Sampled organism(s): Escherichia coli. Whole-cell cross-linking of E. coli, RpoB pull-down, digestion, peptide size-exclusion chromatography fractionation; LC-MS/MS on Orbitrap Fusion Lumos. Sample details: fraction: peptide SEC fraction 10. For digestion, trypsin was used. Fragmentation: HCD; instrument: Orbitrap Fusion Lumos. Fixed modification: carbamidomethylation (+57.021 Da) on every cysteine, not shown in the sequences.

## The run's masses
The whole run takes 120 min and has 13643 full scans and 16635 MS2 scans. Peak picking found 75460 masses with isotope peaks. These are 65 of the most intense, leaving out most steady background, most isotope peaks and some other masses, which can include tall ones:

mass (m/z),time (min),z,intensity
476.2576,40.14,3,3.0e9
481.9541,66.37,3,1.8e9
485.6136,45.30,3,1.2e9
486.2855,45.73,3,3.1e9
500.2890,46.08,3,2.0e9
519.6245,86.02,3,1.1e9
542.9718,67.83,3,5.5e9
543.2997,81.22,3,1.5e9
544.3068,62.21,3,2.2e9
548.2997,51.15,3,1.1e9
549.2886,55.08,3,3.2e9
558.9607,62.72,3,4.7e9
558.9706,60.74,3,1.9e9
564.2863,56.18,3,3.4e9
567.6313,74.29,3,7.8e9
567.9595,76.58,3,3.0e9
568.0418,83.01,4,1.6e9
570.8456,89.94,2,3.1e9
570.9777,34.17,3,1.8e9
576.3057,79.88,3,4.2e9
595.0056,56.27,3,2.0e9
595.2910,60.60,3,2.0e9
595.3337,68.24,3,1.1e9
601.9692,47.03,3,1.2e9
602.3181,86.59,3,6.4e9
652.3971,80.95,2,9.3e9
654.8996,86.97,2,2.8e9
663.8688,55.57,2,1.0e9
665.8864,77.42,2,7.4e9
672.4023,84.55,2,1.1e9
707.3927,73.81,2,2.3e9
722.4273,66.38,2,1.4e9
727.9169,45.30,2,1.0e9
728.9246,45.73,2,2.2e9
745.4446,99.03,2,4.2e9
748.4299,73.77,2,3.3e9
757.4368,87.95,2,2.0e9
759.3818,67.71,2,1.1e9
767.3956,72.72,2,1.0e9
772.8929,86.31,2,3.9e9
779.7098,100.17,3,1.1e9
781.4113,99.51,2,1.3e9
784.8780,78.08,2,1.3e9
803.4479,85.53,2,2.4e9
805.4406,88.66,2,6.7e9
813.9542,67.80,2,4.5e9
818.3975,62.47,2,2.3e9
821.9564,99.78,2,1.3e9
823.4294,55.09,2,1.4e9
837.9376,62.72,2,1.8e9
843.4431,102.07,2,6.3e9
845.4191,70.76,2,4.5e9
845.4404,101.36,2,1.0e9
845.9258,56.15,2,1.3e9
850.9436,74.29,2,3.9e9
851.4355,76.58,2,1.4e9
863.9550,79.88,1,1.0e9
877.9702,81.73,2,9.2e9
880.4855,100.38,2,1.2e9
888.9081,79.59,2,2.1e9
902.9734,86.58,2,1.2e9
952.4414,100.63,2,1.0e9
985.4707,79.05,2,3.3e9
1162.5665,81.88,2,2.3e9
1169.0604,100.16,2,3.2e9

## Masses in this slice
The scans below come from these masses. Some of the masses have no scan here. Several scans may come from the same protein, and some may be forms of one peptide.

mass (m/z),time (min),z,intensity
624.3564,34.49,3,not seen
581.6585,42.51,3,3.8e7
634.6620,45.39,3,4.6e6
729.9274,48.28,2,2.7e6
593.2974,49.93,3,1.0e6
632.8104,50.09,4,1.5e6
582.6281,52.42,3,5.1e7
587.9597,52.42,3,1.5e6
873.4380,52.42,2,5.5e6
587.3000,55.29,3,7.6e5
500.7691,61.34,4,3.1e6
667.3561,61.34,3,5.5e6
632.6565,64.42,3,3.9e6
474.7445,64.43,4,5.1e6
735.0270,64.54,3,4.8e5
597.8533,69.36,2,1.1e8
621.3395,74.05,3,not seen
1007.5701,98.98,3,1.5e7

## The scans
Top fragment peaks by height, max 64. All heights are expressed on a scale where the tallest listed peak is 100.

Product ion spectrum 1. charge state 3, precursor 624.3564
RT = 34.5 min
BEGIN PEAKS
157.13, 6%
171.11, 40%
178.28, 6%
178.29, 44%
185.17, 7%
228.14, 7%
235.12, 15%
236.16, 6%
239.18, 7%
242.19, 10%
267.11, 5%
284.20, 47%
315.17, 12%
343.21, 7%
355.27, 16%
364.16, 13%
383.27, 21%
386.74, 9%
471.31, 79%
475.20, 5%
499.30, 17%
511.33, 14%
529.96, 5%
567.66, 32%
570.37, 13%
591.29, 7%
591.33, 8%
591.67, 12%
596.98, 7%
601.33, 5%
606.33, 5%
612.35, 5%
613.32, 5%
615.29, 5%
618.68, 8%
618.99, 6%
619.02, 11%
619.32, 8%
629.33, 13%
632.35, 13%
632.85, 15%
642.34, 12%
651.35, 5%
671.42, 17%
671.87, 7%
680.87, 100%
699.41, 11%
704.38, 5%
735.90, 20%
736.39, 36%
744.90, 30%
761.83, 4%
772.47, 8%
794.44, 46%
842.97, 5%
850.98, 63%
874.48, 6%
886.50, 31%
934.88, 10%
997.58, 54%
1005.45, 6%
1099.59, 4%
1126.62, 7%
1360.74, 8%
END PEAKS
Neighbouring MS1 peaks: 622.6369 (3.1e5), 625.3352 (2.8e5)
Suggested sequence: VALVQPHEPGATTVPARK
Conf.: 99%
From: Beta sliding clamp (dnaN, P0A990)
Peak labels:
BEGIN PEAKS
157.13, 6% "?"
171.11, 40% "b2"
178.28, 6% "?"
178.29, 44% "?"
185.17, 7% "?"
228.14, 7% "int(VQ)"
235.12, 15% "int(PH)"
236.16, 6% "y4²⁺"
239.18, 7% "?"
242.19, 10% "?"
267.11, 5% "int(HE)"
284.20, 47% "b3"
315.17, 12% "?"
343.21, 7% "?"
355.27, 16% "a4"
364.16, 13% "int(PHE)"
383.27, 21% "b4"
386.74, 9% "y7²⁺"
471.31, 79% "y4"
475.20, 5% "?"
499.30, 17% "y10²⁺"
511.33, 14% "b5"
529.96, 5% "y15³⁺"
567.66, 32% "y16³⁺"
570.37, 13% "y5"
591.29, 7% "?"
591.33, 8% "y17³⁺"
591.67, 12% "y17³⁺ 13C"
596.98, 7% "?"
601.33, 5% "?"
606.33, 5% "?"
612.35, 5% "?"
613.32, 5% "?"
615.29, 5% "?"
618.68, 8% "p-NH3³⁺"
618.99, 6% "?"
619.02, 11% "p-NH3³⁺ 13C"
619.32, 8% "?"
629.33, 13% "?"
632.35, 13% "y12²⁺"
632.85, 15% "y12²⁺ 13C"
642.34, 12% "b13-H2O²⁺"
651.35, 5% "b13²⁺"
671.42, 17% "y6"
671.87, 7% "y13-H2O²⁺"
680.87, 100% "y13²⁺"
699.41, 11% "?"
704.38, 5% "?"
735.90, 20% "y14-H2O²⁺"
736.39, 36% "y14-NH3²⁺"
744.90, 30% "y14²⁺"
761.83, 4% "?"
772.47, 8% "y7"
794.44, 46% "y15²⁺"
842.97, 5% "?"
850.98, 63% "y16²⁺"
874.48, 6% "b8"
886.50, 31% "y17²⁺"
934.88, 10% "?"
997.58, 54% "y10"
1005.45, 6% "?"
1099.59, 4% "b11"
1126.62, 7% "y11"
1360.74, 8% "y13"
END PEAKS

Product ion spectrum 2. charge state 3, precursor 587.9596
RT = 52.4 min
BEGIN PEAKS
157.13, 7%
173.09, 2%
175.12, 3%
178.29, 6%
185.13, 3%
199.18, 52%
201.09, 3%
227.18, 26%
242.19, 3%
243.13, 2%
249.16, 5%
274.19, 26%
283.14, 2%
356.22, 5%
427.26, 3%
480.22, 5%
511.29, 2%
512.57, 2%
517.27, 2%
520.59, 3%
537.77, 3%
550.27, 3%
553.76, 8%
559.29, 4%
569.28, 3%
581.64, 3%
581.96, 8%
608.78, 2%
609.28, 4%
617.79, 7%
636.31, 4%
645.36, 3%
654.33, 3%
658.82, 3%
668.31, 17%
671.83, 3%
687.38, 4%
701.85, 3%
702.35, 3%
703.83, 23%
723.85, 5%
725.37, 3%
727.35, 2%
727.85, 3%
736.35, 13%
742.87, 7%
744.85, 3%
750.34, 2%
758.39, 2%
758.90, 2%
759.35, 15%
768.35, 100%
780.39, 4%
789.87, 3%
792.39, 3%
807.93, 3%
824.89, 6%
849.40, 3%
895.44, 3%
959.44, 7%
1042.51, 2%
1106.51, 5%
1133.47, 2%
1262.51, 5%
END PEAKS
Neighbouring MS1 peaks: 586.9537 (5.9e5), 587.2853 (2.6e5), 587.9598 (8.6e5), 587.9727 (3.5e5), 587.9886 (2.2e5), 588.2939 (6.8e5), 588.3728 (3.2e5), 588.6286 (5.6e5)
Suggested sequence: LIEATQFSM(ox)AHQDVR
Conf.: 99%
From: Beta sliding clamp (dnaN, P0A990)
Peak labels:
BEGIN PEAKS
157.13, 7% "?"
173.09, 2% "int(AT)"
175.12, 3% "y1"
178.29, 6% "?"
185.13, 3% "?"
199.18, 52% "a2"
201.09, 3% "int(EA)"
227.18, 26% "b2"
242.19, 3% "?"
243.13, 2% "int(IE)"
249.16, 5% "?"
274.19, 26% "y2"
283.14, 2% "?"
356.22, 5% "b3"
427.26, 3% "b4"
480.22, 5% "y8²⁺"
511.29, 2% "?"
512.57, 2% "y13³⁺"
517.27, 2% "y4"
520.59, 3% "?"
537.77, 3% "?"
550.27, 3% "y14³⁺"
553.76, 8% "y9²⁺"
559.29, 4% "?"
569.28, 3% "?"
581.64, 3% "?"
581.96, 8% "p-H2O³⁺"
608.78, 2% "y10-H2O²⁺"
609.28, 4% "y10-NH3²⁺"
617.79, 7% "y10²⁺"
636.31, 4% "y11-CH4SO²⁺"
645.36, 3% "?"
654.33, 3% "y5"
658.82, 3% "?"
668.31, 17% "y11²⁺"
671.83, 3% "y12-CH4SO²⁺"
687.38, 4% "?"
701.85, 3% "?"
702.35, 3% "?"
703.83, 23% "y12²⁺"
723.85, 5% "?"
725.37, 3% "y6"
727.35, 2% "?"
727.85, 3% "?"
736.35, 13% "y13-CH4SO²⁺"
742.87, 7% "?"
744.85, 3% "b13²⁺"
750.34, 2% "?"
758.39, 2% "?"
758.90, 2% "?"
759.35, 15% "y13-H2O²⁺"
768.35, 100% "y13²⁺"
780.39, 4% "?"
789.87, 3% "?"
792.39, 3% "?"
807.93, 3% "?"
824.89, 6% "y14²⁺"
849.40, 3% "?"
895.44, 3% "y8-CH4SO"
959.44, 7% "y8"
1042.51, 2% "y9-CH4SO"
1106.51, 5% "y9"
1133.47, 2% "?"
1262.51, 5% "?"
END PEAKS

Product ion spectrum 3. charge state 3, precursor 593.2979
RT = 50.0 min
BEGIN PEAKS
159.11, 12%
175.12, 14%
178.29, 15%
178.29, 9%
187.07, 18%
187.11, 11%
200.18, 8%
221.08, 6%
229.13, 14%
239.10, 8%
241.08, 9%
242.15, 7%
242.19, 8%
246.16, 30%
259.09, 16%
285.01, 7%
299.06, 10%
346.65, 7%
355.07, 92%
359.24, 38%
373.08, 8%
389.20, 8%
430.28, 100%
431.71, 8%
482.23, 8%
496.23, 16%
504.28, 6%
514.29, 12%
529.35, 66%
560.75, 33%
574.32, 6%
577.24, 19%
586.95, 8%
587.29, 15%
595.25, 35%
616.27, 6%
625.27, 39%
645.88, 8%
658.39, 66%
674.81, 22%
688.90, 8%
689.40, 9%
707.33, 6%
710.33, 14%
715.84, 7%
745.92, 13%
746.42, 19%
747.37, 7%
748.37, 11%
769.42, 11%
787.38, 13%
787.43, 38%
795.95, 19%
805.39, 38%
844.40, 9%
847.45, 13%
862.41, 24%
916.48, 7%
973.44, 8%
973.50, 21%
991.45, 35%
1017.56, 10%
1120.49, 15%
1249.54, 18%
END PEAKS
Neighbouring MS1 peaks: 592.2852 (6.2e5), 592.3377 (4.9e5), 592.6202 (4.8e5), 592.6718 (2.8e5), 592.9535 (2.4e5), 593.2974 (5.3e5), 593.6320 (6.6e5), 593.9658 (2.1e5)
Suggested sequence: EEAHGAPLGEEEVALAR
Conf.: 99%
From: Transketolase 2 (tktB, P33570)
Peak labels:
BEGIN PEAKS
159.11, 12% "?"
175.12, 14% "y1"
178.29, 15% "?"
178.29, 9% "?"
187.07, 18% "int(GE)"
187.11, 11% "?"
200.18, 8% "?"
221.08, 6% "?"
229.13, 14% "y2-NH3"
239.10, 8% "?"
241.08, 9% "b2-H2O"
242.15, 7% "?"
242.19, 8% "?"
246.16, 30% "y2"
259.09, 16% "b2"
285.01, 7% "?"
299.06, 10% "?"
346.65, 7% "b7²⁺"
355.07, 92% "?"
359.24, 38% "y3"
373.08, 8% "?"
389.20, 8% "?"
430.28, 100% "y4"
431.71, 8% "b9²⁺"
482.23, 8% "?"
496.23, 16% "b10²⁺"
504.28, 6% "?"
514.29, 12% "?"
529.35, 66% "y5"
560.75, 33% "b11²⁺"
574.32, 6% "?"
577.24, 19% "b6-H2O"
586.95, 8% "?"
587.29, 15% "p-H2O³⁺"
595.25, 35% "b6"
616.27, 6% "b12-H2O²⁺"
625.27, 39% "b12²⁺"
645.88, 8% "?"
658.39, 66% "y6"
674.81, 22% "b13²⁺"
688.90, 8% "?"
689.40, 9% "?"
707.33, 6% "?"
710.33, 14% "b14²⁺"
715.84, 7% "?"
745.92, 13% "?"
746.42, 19% "?"
747.37, 7% "?"
748.37, 11% "?"
769.42, 11% "y7-H2O"
787.38, 13% "b8-H2O"
787.43, 38% "y7"
795.95, 19% "?"
805.39, 38% "b8"
844.40, 9% "b9-H2O"
847.45, 13% "?"
862.41, 24% "b9"
916.48, 7% "y8"
973.44, 8% "b10-H2O"
973.50, 21% "y9"
991.45, 35% "b10"
1017.56, 10% "?"
1120.49, 15% "b11"
1249.54, 18% "b12"
END PEAKS

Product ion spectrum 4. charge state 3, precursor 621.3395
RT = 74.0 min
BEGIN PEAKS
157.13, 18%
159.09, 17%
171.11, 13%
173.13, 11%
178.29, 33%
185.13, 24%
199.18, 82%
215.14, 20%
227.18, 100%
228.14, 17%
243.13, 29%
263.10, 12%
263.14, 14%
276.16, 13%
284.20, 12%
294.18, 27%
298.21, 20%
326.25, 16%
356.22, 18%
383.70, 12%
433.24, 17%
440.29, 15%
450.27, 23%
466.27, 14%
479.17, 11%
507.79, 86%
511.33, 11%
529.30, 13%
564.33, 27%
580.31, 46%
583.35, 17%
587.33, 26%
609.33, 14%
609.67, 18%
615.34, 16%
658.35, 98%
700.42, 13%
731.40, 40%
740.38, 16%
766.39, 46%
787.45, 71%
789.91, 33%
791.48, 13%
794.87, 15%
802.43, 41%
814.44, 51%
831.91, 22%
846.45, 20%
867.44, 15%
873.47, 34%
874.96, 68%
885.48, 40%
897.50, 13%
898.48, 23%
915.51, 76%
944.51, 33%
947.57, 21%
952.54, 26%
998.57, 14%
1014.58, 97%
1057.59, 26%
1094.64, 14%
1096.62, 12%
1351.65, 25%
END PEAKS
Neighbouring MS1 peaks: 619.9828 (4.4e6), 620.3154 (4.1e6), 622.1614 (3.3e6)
Suggested sequence: LGIVKPWNSTWFANTK
Conf.: 99%
From: Small ribosomal subunit protein uS3 (rpsC, P0A7V5)
Peak labels:
BEGIN PEAKS
157.13, 18% "?"
159.09, 17% "immonium W"
171.11, 13% "b2"
173.13, 11% "?"
178.29, 33% "?"
185.13, 24% "?"
199.18, 82% "?"
215.14, 20% "?"
227.18, 100% "?"
228.14, 17% "?"
243.13, 29% "?"
263.10, 12% "?"
263.14, 14% "?"
276.16, 13% "?"
284.20, 12% "b3"
294.18, 27% "?"
298.21, 20% "?"
326.25, 16% "?"
356.22, 18% "?"
383.70, 12% "y6²⁺"
433.24, 17% "y4"
440.29, 15% "?"
450.27, 23% "?"
466.27, 14% "?"
479.17, 11% "?"
507.79, 86% "?"
511.33, 11% "?"
529.30, 13% "?"
564.33, 27% "?"
580.31, 46% "y5"
583.35, 17% "?"
587.33, 26% "?"
609.33, 14% "?"
609.67, 18% "?"
615.34, 16% "p-H2O³⁺"
658.35, 98% "?"
700.42, 13% "?"
731.40, 40% "?"
740.38, 16% "y12²⁺"
766.39, 46% "y6"
787.45, 71% "?"
789.91, 33% "y13²⁺"
791.48, 13% "?"
794.87, 15% "?"
802.43, 41% "?"
814.44, 51% "?"
831.91, 22% "?"
846.45, 20% "y14²⁺"
867.44, 15% "y7"
873.47, 34% "?"
874.96, 68% "y15²⁺"
885.48, 40% "?"
897.50, 13% "?"
898.48, 23% "?"
915.51, 76% "?"
944.51, 33% "?"
947.57, 21% "?"
952.54, 26% "?"
998.57, 14% "?"
1014.58, 97% "?"
1057.59, 26% "?"
1094.64, 14% "?"
1096.62, 12% "b10"
1351.65, 25% "y11"
END PEAKS

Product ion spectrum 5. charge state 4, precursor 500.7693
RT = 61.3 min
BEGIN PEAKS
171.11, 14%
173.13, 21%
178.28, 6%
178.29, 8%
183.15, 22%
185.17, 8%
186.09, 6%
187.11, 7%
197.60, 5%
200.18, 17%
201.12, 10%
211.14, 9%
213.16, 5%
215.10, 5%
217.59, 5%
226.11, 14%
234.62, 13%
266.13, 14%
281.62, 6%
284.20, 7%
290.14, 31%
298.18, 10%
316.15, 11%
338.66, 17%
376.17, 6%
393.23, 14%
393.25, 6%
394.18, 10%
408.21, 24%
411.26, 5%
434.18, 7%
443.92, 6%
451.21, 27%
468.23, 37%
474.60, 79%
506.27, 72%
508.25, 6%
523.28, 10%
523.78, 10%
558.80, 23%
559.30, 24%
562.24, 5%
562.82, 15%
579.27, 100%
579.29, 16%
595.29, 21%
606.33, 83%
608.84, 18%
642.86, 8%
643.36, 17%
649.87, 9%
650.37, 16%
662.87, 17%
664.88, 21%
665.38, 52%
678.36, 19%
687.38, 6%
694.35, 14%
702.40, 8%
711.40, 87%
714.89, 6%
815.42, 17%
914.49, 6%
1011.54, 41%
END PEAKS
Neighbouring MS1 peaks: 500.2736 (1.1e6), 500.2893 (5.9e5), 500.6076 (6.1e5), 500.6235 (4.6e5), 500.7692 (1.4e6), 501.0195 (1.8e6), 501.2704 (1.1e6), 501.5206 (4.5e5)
Suggested sequence: HQQGQPLSLPVHVADAFR
Conf.: 99%
From: Aminopeptidase N (pepN, P04825)
Peak labels:
BEGIN PEAKS
171.11, 14% "int(VA)"
173.13, 21% "int(LS-CO)"
178.28, 6% "?"
178.29, 8% "?"
183.15, 22% "int(PL-CO)"
185.17, 8% "?"
186.09, 6% "int(QG)"
187.11, 7% "?"
197.60, 5% "b3²⁺"
200.18, 17% "?"
201.12, 10% "int(LS)"
211.14, 9% "int(PL)"
213.16, 5% "?"
215.10, 5% "?"
217.59, 5% "b4-NH3²⁺"
226.11, 14% "b4²⁺"
234.62, 13% "?"
266.13, 14% "b2"
281.62, 6% "b5-NH3²⁺"
284.20, 7% "?"
290.14, 31% "b5²⁺"
298.18, 10% "int(PLS)"
316.15, 11% "?"
338.66, 17% "b6²⁺"
376.17, 6% "b3-H2O"
393.23, 14% "y3"
393.25, 6% "?"
394.18, 10% "b3"
408.21, 24% "y7²⁺"
411.26, 5% "int(PLSL)"
434.18, 7% "b4-NH3"
443.92, 6% "?"
451.21, 27% "b4"
468.23, 37% "?"
474.60, 79% "y13³⁺"
506.27, 72% "y9²⁺"
508.25, 6% "y4"
523.28, 10% "?"
523.78, 10% "?"
558.80, 23% "?"
559.30, 24% "?"
562.24, 5% "b5-NH3"
562.82, 15% "y10²⁺"
579.27, 100% "b5"
579.29, 16% "y5"
595.29, 21% "?"
606.33, 83% "y11²⁺"
608.84, 18% "?"
642.86, 8% "?"
643.36, 17% "?"
649.87, 9% "?"
650.37, 16% "?"
662.87, 17% "y12²⁺"
664.88, 21% "?"
665.38, 52% "?"
678.36, 19% "y6"
687.38, 6% "?"
694.35, 14% "?"
702.40, 8% "y13-H2O²⁺"
711.40, 87% "y13²⁺"
714.89, 6% "?"
815.42, 17% "y7"
914.49, 6% "y8"
1011.54, 41% "y9"
END PEAKS

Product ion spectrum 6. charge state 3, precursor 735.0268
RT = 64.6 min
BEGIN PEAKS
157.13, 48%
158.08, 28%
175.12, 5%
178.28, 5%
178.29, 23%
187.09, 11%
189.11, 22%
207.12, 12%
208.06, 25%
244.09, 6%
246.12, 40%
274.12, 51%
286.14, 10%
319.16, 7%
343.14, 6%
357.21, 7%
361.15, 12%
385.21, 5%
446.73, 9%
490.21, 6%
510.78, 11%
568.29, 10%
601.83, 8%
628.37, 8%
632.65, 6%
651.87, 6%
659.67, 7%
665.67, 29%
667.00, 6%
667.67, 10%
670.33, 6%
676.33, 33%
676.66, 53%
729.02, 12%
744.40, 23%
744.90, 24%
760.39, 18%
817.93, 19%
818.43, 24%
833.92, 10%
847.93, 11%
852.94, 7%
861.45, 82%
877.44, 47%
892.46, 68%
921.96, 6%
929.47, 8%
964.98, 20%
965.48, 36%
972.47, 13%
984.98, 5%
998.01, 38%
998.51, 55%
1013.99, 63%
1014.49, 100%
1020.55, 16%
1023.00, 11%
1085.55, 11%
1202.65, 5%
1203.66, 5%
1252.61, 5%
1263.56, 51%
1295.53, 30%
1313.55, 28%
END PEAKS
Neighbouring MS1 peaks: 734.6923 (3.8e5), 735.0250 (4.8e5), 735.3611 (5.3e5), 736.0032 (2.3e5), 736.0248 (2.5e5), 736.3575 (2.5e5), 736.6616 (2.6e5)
Suggested sequence: unknown

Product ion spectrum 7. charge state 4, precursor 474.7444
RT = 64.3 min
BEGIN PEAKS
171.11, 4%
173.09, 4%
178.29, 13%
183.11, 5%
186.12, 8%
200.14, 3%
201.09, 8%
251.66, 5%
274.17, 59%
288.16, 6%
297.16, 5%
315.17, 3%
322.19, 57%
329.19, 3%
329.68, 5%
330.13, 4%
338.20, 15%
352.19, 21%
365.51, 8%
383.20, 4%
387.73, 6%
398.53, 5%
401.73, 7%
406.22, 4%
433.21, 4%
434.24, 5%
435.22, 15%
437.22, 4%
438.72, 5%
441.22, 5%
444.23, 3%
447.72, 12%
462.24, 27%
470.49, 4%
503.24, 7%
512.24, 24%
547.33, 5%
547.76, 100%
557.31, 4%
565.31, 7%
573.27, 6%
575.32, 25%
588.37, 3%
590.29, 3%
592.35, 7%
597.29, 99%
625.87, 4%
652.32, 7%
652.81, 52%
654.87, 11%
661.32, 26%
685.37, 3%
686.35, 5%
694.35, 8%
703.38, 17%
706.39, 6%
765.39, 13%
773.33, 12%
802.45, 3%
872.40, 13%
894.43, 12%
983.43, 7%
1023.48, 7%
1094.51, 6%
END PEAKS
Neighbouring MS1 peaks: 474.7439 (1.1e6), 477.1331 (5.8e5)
Suggested sequence: GKEFIQVAEEAEKDFR
Conf.: 99%
From: Phosphoserine aminotransferase (serC, P23721)
Peak labels:
BEGIN PEAKS
171.11, 4% "int(VA)"
173.09, 4% "int(AE-CO)"
178.29, 13% "?"
183.11, 5% "?"
186.12, 8% "b2"
200.14, 3% "?"
201.09, 8% "int(AE)"
251.66, 5% "?"
274.17, 59% "?"
288.16, 6% "b5²⁺"
297.16, 5% "b3-H2O"
315.17, 3% "b3"
322.19, 57% "y2"
329.19, 3% "?"
329.68, 5% "?"
330.13, 4% "int(AEE)"
338.20, 15% "?"
352.19, 21% "b6²⁺"
365.51, 8% "y9³⁺"
383.20, 4% "y6²⁺"
387.73, 6% "?"
398.53, 5% "y10³⁺"
401.73, 7% "b7²⁺"
406.22, 4% "?"
433.21, 4% "?"
434.24, 5% "a4"
435.22, 15% "?"
437.22, 4% "y3"
438.72, 5% "y7-H2O²⁺"
441.22, 5% "y11³⁺"
444.23, 3% "b4-H2O"
447.72, 12% "y7²⁺"
462.24, 27% "b4"
470.49, 4% "p-NH3⁴⁺"
503.24, 7% "y8-H2O²⁺"
512.24, 24% "y8²⁺"
547.33, 5% "a5"
547.76, 100% "y9²⁺"
557.31, 4% "b5-H2O"
565.31, 7% "y4"
573.27, 6% "?"
575.32, 25% "b5"
588.37, 3% "?"
590.29, 3% "?"
592.35, 7% "?"
597.29, 99% "y10²⁺"
625.87, 4% "?"
652.32, 7% "y11-H2O²⁺"
652.81, 52% "y11-NH3²⁺"
654.87, 11% "?"
661.32, 26% "y11²⁺"
685.37, 3% "b6-H2O"
686.35, 5% "b6-NH3"
694.35, 8% "y5"
703.38, 17% "b6"
706.39, 6% "?"
765.39, 13% "y6"
773.33, 12% "?"
802.45, 3% "b7"
872.40, 13% "?"
894.43, 12% "y7"
983.43, 7% "?"
1023.48, 7% "y8"
1094.51, 6% "y9"
END PEAKS

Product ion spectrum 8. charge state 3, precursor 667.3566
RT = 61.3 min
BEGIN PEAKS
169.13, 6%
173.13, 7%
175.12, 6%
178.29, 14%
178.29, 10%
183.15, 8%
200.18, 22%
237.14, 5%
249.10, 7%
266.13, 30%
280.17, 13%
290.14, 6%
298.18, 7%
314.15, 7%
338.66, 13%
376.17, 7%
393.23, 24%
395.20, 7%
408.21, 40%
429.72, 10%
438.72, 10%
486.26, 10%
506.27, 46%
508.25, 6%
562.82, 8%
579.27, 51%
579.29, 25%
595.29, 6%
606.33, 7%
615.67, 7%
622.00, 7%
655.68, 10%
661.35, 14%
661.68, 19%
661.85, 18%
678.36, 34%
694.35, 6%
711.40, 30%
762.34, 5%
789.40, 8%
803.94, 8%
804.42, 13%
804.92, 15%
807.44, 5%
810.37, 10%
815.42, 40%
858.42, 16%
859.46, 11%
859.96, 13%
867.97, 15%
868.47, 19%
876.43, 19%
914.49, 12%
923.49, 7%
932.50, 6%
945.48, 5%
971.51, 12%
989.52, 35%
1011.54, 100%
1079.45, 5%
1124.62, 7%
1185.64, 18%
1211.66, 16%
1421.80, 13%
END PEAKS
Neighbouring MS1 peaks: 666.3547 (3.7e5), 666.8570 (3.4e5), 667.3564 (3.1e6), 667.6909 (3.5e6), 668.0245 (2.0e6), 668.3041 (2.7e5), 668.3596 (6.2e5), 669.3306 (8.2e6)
Same neutral mass as scan 5, in a different charge state and at about the same time. Recurring here: that scan's y6, y7, y7²⁺, y8, y9, y9²⁺, y10²⁺ and y11²⁺.
Suggested sequence: HQQGQPLSLPVHVADAFR
Conf.: 99%
From: Aminopeptidase N (pepN, P04825)
Peak labels:
BEGIN PEAKS
169.13, 6% "?"
173.13, 7% "?"
175.12, 6% "y1"
178.29, 14% "?"
178.29, 10% "?"
183.15, 8% "?"
200.18, 22% "?"
237.14, 5% "int(VH)"
249.10, 7% "b2-NH3"
266.13, 30% "b2"
280.17, 13% "int(PLS-H2O)"
290.14, 6% "b5²⁺"
298.18, 7% "int(PLS)"
314.15, 7% "int(QQG)"
338.66, 13% "b6²⁺"
376.17, 7% "b3-H2O"
393.23, 24% "y3"
395.20, 7% "b7²⁺"
408.21, 40% "y7²⁺"
429.72, 10% "b8-H2O²⁺"
438.72, 10% "b8²⁺"
486.26, 10% "b9-H2O²⁺"
506.27, 46% "y9²⁺"
508.25, 6% "y4"
562.82, 8% "y10²⁺"
579.27, 51% "b5"
579.29, 25% "y5"
595.29, 6% "?"
606.33, 7% "y11²⁺"
615.67, 7% "?"
622.00, 7% "?"
655.68, 10% "?"
661.35, 14% "p-H2O³⁺"
661.68, 19% "p-NH3³⁺"
661.85, 18% "b12²⁺"
678.36, 34% "y6"
694.35, 6% "?"
711.40, 30% "?"
762.34, 5% "?"
789.40, 8% "b7"
803.94, 8% "y15²⁺"
804.42, 13% "b15²⁺"
804.92, 15% "b15²⁺ 13C"
807.44, 5% "?"
810.37, 10% "?"
815.42, 40% "y7"
858.42, 16% "b8-H2O"
859.46, 11% "y16-NH3²⁺"
859.96, 13% "y16-NH3²⁺ 13C"
867.97, 15% "y16²⁺"
868.47, 19% "y16²⁺ 13C"
876.43, 19% "b8"
914.49, 12% "y8"
923.49, 7% "y17-NH3²⁺"
932.50, 6% "?"
945.48, 5% "?"
971.51, 12% "b9-H2O"
989.52, 35% "b9"
1011.54, 100% "y9"
1079.45, 5% "?"
1124.62, 7% "y10"
1185.64, 18% "b11"
1211.66, 16% "y11"
1421.80, 13% "y13"
END PEAKS

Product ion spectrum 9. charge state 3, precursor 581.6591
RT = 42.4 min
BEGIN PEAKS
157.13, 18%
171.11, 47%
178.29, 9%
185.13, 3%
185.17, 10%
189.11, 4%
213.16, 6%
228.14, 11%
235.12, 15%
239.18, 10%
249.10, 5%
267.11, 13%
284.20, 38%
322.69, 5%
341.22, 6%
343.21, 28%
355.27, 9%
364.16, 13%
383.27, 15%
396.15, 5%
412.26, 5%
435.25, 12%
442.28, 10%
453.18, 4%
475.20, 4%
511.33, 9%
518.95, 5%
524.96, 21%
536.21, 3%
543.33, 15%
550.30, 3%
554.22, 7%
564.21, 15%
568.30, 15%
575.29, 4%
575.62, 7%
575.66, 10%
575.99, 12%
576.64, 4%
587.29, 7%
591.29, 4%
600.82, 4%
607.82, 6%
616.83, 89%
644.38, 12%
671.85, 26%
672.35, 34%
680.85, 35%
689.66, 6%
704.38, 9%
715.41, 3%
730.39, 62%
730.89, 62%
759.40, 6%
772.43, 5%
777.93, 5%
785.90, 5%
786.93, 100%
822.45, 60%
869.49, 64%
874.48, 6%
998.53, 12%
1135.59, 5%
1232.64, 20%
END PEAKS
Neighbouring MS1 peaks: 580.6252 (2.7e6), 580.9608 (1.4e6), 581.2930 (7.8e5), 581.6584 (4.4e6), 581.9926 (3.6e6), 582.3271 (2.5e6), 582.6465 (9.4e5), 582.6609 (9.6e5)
Relative to scan 1, the neutral mass is about 128.09 Da lighter. Shared peaks include that scan's b2, b3, b4, b5 and b8. Shifted by that mass, divided by the ion's charge: scan 1's y4 to 343.21 (y3 here), y5 to 442.28 (y4 here), y6 to 543.33 (y5 here), y7 to 644.38 (y6 here), y7²⁺ to 322.69 (y6²⁺ here).
Suggested sequence: VALVQPHEPGATTVPAR
Conf.: 99%
From: Beta sliding clamp (dnaN, P0A990)
Peak labels:
BEGIN PEAKS
157.13, 18% "int(AL-CO)"
171.11, 47% "b2"
178.29, 9% "?"
185.13, 3% "int(AL)"
185.17, 10% "int(LV-CO)"
189.11, 4% "?"
213.16, 6% "int(LV)"
228.14, 11% "int(VQ)"
235.12, 15% "int(PH)"
239.18, 10% "?"
249.10, 5% "int(HE-H2O)"
267.11, 13% "int(HE)"
284.20, 38% "b3"
322.69, 5% "y6²⁺"
341.22, 6% "int(LVQ)"
343.21, 28% "y3"
355.27, 9% "a4"
364.16, 13% "int(PHE)"
383.27, 15% "b4"
396.15, 5% "?"
412.26, 5% "int(ALVQ)"
435.25, 12% "y9²⁺"
442.28, 10% "y4"
453.18, 4% "?"
475.20, 4% "?"
511.33, 9% "b5"
518.95, 5% "?"
524.96, 21% "y15³⁺"
536.21, 3% "?"
543.33, 15% "y5"
550.30, 3% "b11²⁺"
554.22, 7% "?"
564.21, 15% "?"
568.30, 15% "y11²⁺"
575.29, 4% "?"
575.62, 7% "?"
575.66, 10% "p-H2O³⁺"
575.99, 12% "p-H2O³⁺ 13C"
576.64, 4% "?"
587.29, 7% "?"
591.29, 4% "?"
600.82, 4% "b12²⁺"
607.82, 6% "y12-H2O²⁺"
616.83, 89% "y12²⁺"
644.38, 12% "y6"
671.85, 26% "y13-H2O²⁺"
672.35, 34% "y13-NH3²⁺"
680.85, 35% "y13²⁺"
689.66, 6% "?"
704.38, 9% "?"
715.41, 3% "y7"
730.39, 62% "y14²⁺"
730.89, 62% "y14²⁺ 13C"
759.40, 6% "?"
772.43, 5% "y8"
777.93, 5% "y15-H2O²⁺"
785.90, 5% "?"
786.93, 100% "y15²⁺"
822.45, 60% "y16²⁺"
869.49, 64% "y9"
874.48, 6% "b8"
998.53, 12% "y10"
1135.59, 5% "y11"
1232.64, 20% "y12"
END PEAKS

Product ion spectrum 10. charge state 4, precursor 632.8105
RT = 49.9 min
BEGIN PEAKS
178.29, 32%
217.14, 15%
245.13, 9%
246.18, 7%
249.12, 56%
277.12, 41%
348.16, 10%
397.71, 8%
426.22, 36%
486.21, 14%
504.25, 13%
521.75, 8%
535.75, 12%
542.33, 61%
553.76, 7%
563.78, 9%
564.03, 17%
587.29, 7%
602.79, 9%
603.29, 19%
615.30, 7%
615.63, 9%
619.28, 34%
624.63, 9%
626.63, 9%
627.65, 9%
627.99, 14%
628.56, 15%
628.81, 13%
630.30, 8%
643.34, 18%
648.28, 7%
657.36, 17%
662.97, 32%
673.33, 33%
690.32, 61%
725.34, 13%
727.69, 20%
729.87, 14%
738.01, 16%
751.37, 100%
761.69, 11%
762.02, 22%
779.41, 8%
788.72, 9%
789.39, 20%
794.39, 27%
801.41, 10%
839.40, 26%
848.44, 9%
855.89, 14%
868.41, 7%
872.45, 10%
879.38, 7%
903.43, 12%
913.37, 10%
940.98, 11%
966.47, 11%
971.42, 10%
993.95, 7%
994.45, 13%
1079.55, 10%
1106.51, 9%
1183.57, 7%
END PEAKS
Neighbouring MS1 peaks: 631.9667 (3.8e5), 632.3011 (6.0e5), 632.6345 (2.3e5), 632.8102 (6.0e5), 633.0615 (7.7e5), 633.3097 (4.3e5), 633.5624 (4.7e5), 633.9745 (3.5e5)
Suggested sequence: FEAYHWHVIHEIDGHDPQAVK
Conf.: 99%
From: Transketolase 2 (tktB, P33570)
Peak labels:
BEGIN PEAKS
178.29, 32% "?"
217.14, 15% "?"
245.13, 9% "?"
246.18, 7% "y2"
249.12, 56% "a2"
277.12, 41% "b2"
348.16, 10% "b3"
397.71, 8% "y7²⁺"
426.22, 36% "y8²⁺"
486.21, 14% "b7²⁺"
504.25, 13% "?"
521.75, 8% "?"
535.75, 12% "b8²⁺"
542.33, 61% "y5"
553.76, 7% "?"
563.78, 9% "y19⁴⁺"
564.03, 17% "y19⁴⁺ 13C"
587.29, 7% "?"
602.79, 9% "?"
603.29, 19% "?"
615.30, 7% "?"
615.63, 9% "?"
619.28, 34% "?"
624.63, 9% "b15³⁺"
626.63, 9% "?"
627.65, 9% "y16³⁺"
627.99, 14% "y16³⁺ 13C"
628.56, 15% "p-NH3⁴⁺"
628.81, 13% "p-NH3⁴⁺ 13C"
630.30, 8% "?"
643.34, 18% "?"
648.28, 7% "b5"
657.36, 17% "y6"
662.97, 32% "b16³⁺"
673.33, 33% "y12²⁺"
690.32, 61% "?"
725.34, 13% "b11²⁺"
727.69, 20% "y18³⁺"
729.87, 14% "y13²⁺"
738.01, 16% "b18³⁺"
751.37, 100% "y19³⁺"
761.69, 11% "b19³⁺"
762.02, 22% "b19³⁺ 13C"
779.41, 8% "y14²⁺"
788.72, 9% "?"
789.39, 20% "?"
794.39, 27% "y20³⁺"
801.41, 10% "?"
839.40, 26% "b13²⁺"
848.44, 9% "?"
855.89, 14% "?"
868.41, 7% "?"
872.45, 10% "?"
879.38, 7% "?"
903.43, 12% "?"
913.37, 10% "?"
940.98, 11% "y16²⁺"
966.47, 11% "y9"
971.42, 10% "b7"
993.95, 7% "b16²⁺"
994.45, 13% "b16²⁺ 13C"
1079.55, 10% "y10"
1106.51, 9% "b18²⁺"
1183.57, 7% "b9"
END PEAKS
Further peaks fit a co-eluting peptide: MIQEQTM(ox)LNVADNSGAR, charge 3, m/z 631.97; its peaks: 245.13 b2 | 504.25 y5 | 619.28 y6 | 630.30 b5 | 690.32 y7 | 789.39 y8 | 903.43 y9

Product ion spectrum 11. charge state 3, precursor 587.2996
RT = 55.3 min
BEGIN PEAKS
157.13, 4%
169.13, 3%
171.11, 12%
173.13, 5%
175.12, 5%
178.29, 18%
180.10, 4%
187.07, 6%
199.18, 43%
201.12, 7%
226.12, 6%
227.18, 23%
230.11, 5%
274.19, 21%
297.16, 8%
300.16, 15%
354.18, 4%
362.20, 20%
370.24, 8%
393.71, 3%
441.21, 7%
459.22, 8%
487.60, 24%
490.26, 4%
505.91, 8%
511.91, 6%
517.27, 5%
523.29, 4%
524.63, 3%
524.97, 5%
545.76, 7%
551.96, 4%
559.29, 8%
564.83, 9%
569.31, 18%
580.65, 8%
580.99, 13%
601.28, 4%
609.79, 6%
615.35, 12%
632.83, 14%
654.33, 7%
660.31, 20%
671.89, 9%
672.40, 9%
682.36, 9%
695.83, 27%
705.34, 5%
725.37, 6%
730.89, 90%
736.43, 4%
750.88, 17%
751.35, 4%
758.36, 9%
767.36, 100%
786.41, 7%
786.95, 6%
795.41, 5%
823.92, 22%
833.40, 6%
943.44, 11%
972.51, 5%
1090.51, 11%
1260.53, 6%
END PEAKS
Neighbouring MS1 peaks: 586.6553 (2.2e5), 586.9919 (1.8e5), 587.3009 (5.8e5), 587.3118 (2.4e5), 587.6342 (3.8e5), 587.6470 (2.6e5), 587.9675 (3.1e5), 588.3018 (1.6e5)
Relative to scan 2, the neutral mass is about 1.98 Da lighter. Recurring here: that scan's b2, y1, y2, y4, y5 and y6. Shifted by that mass, divided by the ion's charge: scan 2's y13²⁺ to 767.36, y13³⁺ to 511.91.
Suggested sequence: LIE(me)ATQFSMAHQDVR
Conf.: 90%
From: Beta sliding clamp (dnaN, P0A990)
Peak labels:
BEGIN PEAKS
157.13, 4% "?"
169.13, 3% "?"
171.11, 12% "?"
173.13, 5% "?"
175.12, 5% "y1"
178.29, 18% "?"
180.10, 4% "?"
187.07, 6% "?"
199.18, 43% "a2"
201.12, 7% "?"
226.12, 6% "?"
227.18, 23% "b2"
230.11, 5% "int(TQ)"
274.19, 21% "y2"
297.16, 8% "?"
300.16, 15% "?"
354.18, 4% "?"
362.20, 20% "?"
370.24, 8% "b3"
393.71, 3% "?"
441.21, 7% "?"
459.22, 8% "?"
487.60, 24% "?"
490.26, 4% "?"
505.91, 8% "?"
511.91, 6% "y13³⁺"
517.27, 5% "y4"
523.29, 4% "?"
524.63, 3% "?"
524.97, 5% "?"
545.76, 7% "y9²⁺"
551.96, 4% "?"
559.29, 8% "?"
564.83, 9% "?"
569.31, 18% "?"
580.65, 8% "?"
580.99, 13% "?"
601.28, 4% "y10-NH3²⁺"
609.79, 6% "y10²⁺"
615.35, 12% "?"
632.83, 14% "?"
654.33, 7% "y5"
660.31, 20% "y11²⁺"
671.89, 9% "?"
672.40, 9% "?"
682.36, 9% "?"
695.83, 27% "y12²⁺"
705.34, 5% "?"
725.37, 6% "y6"
730.89, 90% "?"
736.43, 4% "?"
750.88, 17% "?"
751.35, 4% "?"
758.36, 9% "y13-H2O²⁺"
767.36, 100% "y13²⁺"
786.41, 7% "?"
786.95, 6% "?"
795.41, 5% "?"
823.92, 22% "?"
833.40, 6% "?"
943.44, 11% "y8"
972.51, 5% "?"
1090.51, 11% "y9"
1260.53, 6% "?"
END PEAKS

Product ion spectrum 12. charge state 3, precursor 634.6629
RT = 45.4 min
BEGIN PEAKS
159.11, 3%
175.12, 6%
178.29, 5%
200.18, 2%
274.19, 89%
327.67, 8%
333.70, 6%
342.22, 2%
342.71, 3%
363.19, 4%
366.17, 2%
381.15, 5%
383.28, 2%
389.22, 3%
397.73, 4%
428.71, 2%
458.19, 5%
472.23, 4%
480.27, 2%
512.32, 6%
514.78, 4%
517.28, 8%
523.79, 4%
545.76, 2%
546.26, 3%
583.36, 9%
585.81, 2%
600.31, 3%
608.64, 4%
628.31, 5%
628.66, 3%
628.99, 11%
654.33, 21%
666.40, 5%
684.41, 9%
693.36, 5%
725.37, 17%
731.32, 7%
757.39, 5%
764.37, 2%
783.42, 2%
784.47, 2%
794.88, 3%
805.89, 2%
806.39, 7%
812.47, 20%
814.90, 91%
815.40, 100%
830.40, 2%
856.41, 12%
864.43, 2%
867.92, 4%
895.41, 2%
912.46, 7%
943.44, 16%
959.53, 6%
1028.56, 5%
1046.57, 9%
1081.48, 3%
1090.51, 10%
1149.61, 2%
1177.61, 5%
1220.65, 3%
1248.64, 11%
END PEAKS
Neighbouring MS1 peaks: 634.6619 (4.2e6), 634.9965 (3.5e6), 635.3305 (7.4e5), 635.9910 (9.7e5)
Compared with scan 2, this peptide measures about 140.11 Da heavier. Recurring here: scan 2's y1, y2, y4, y5 and y6. Shifted by that mass, divided by the ion's charge: scan 2's b13²⁺ to 814.90 (b14²⁺ here).
Suggested sequence: RLIEATQFSMAHQDVR
Conf.: 99%
From: Beta sliding clamp (dnaN, P0A990)
Peak labels:
BEGIN PEAKS
159.11, 3% "?"
175.12, 6% "y1"
178.29, 5% "?"
200.18, 2% "?"
274.19, 89% "y2"
327.67, 8% "y5²⁺"
333.70, 6% "b6-H2O²⁺"
342.22, 2% "?"
342.71, 3% "b6²⁺"
363.19, 4% "y6²⁺"
366.17, 2% "?"
381.15, 5% "int(HQD)"
383.28, 2% "b3"
389.22, 3% "y3"
397.73, 4% "b7-H2O²⁺"
428.71, 2% "y7²⁺"
458.19, 5% "?"
472.23, 4% "y8²⁺"
480.27, 2% "b8²⁺"
512.32, 6% "b4"
514.78, 4% "b9-H2O²⁺"
517.28, 8% "y4"
523.79, 4% "b9²⁺"
545.76, 2% "y9²⁺"
546.26, 3% "y9²⁺ 13C"
583.36, 9% "b5"
585.81, 2% "?"
600.31, 3% "?"
608.64, 4% "?"
628.31, 5% "?"
628.66, 3% "p-H2O³⁺"
628.99, 11% "p-NH3³⁺"
654.33, 21% "y5"
666.40, 5% "b6-H2O"
684.41, 9% "b6"
693.36, 5% "b12²⁺"
725.37, 17% "y6"
731.32, 7% "?"
757.39, 5% "b13²⁺"
764.37, 2% "?"
783.42, 2% "?"
784.47, 2% "a7"
794.88, 3% "?"
805.89, 2% "b14-H2O²⁺"
806.39, 7% "b14-NH3²⁺"
812.47, 20% "b7"
814.90, 91% "b14²⁺"
815.40, 100% "b14²⁺ 13C"
830.40, 2% "?"
856.41, 12% "y7"
864.43, 2% "b15²⁺"
867.92, 4% "?"
895.41, 2% "?"
912.46, 7% "?"
943.44, 16% "y8"
959.53, 6% "b8"
1028.56, 5% "b9-H2O"
1046.57, 9% "b9"
1081.48, 3% "?"
1090.51, 10% "y9"
1149.61, 2% "a10"
1177.61, 5% "b10"
1220.65, 3% "a11"
1248.64, 11% "b11"
END PEAKS

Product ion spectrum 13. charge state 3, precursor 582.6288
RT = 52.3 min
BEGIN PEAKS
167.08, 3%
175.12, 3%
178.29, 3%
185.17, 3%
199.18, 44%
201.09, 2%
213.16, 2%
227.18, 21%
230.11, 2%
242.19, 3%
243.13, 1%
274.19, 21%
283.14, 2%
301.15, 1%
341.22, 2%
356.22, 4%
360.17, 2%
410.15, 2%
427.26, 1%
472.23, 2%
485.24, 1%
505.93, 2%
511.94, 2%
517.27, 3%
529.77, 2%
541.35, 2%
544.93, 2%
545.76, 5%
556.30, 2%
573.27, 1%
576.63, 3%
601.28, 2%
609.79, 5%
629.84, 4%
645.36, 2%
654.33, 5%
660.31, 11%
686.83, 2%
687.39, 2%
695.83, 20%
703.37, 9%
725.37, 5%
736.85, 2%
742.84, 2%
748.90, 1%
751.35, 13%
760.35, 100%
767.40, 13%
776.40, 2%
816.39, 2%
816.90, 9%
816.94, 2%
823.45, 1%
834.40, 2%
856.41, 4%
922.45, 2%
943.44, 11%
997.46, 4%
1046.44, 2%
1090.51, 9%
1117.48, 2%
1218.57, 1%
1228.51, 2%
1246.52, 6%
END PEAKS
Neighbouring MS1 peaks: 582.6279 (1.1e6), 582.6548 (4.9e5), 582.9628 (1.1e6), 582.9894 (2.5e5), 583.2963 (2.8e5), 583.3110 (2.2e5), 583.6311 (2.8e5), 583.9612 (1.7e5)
Against scan 11, the neutral mass is about 14.01 Da lighter. Recurring here: that scan's y5, y6, y8, y9, y9²⁺, y10²⁺, y11²⁺ and y12²⁺. Moved by the same mass, divided by the ion's charge: scan 11's b3 to 356.22, y13²⁺ to 760.35.
Suggested sequence: LIEATQFSMAHQDVR
Conf.: 99%
From: Beta sliding clamp (dnaN, P0A990)
Peak labels:
BEGIN PEAKS
167.08, 3% "?"
175.12, 3% "y1"
178.29, 3% "?"
185.17, 3% "?"
199.18, 44% "a2"
201.09, 2% "int(EA)"
213.16, 2% "?"
227.18, 21% "b2"
230.11, 2% "int(TQ)"
242.19, 3% "?"
243.13, 1% "int(IE)"
274.19, 21% "y2"
283.14, 2% "int(ATQ-H2O)"
301.15, 1% "int(ATQ)"
341.22, 2% "?"
356.22, 4% "b3"
360.17, 2% "?"
410.15, 2% "?"
427.26, 1% "b4"
472.23, 2% "y8²⁺"
485.24, 1% "?"
505.93, 2% "?"
511.94, 2% "?"
517.27, 3% "y4"
529.77, 2% "?"
541.35, 2% "?"
544.93, 2% "y14³⁺"
545.76, 5% "y9²⁺"
556.30, 2% "?"
573.27, 1% "?"
576.63, 3% "p-H2O³⁺"
601.28, 2% "y10-NH3²⁺"
609.79, 5% "y10²⁺"
629.84, 4% "?"
645.36, 2% "?"
654.33, 5% "y5"
660.31, 11% "y11²⁺"
686.83, 2% "y12-H2O²⁺"
687.39, 2% "?"
695.83, 20% "y12²⁺"
703.37, 9% "?"
725.37, 5% "y6"
736.85, 2% "b13²⁺"
742.84, 2% "?"
748.90, 1% "?"
751.35, 13% "y13-H2O²⁺"
760.35, 100% "y13²⁺"
767.40, 13% "?"
776.40, 2% "?"
816.39, 2% "?"
816.90, 9% "y14²⁺"
816.94, 2% "?"
823.45, 1% "?"
834.40, 2% "?"
856.41, 4% "y7"
922.45, 2% "?"
943.44, 11% "y8"
997.46, 4% "?"
1046.44, 2% "?"
1090.51, 9% "y9"
1117.48, 2% "?"
1218.57, 1% "y10"
1228.51, 2% "?"
1246.52, 6% "?"
END PEAKS

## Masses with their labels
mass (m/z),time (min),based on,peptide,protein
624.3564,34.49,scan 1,VALVQPHEPGATTVPARK,dnaN
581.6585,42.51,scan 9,VALVQPHEPGATTVPAR,dnaN
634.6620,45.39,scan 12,RLIEATQFSMAHQDVR,dnaN
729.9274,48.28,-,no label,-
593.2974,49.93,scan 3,EEAHGAPLGEEEVALAR,tktB
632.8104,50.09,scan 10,FEAYHWHVIHEIDGHDPQAVK,tktB
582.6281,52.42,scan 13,LIEATQFSMAHQDVR,dnaN
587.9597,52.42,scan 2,LIEATQFSM(ox)AHQDVR,dnaN
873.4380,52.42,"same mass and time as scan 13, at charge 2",LIEATQFSMAHQDVR,dnaN
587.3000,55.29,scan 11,LIE(me)ATQFSMAHQDVR,dnaN
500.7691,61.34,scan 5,HQQGQPLSLPVHVADAFR,pepN
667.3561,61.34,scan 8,HQQGQPLSLPVHVADAFR,pepN
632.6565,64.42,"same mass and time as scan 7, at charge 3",GKEFIQVAEEAEKDFR,serC
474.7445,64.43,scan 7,GKEFIQVAEEAEKDFR,serC
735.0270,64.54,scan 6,no label,-
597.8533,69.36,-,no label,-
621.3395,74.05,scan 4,LGIVKPWNSTWFANTK,rpsC
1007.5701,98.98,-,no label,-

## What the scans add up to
- Scans 1, 2, 9, 11, 12 and 13: 4 peptides of Beta sliding clamp (dnaN, P0A990). These scans cover residues 57-74 and 137-152 of its 366 residues.
- Scans 3 and 10: 2 peptides of Transketolase 2 (tktB, P33570). These scans cover residues 204-224 and 257-273 of its 667 residues.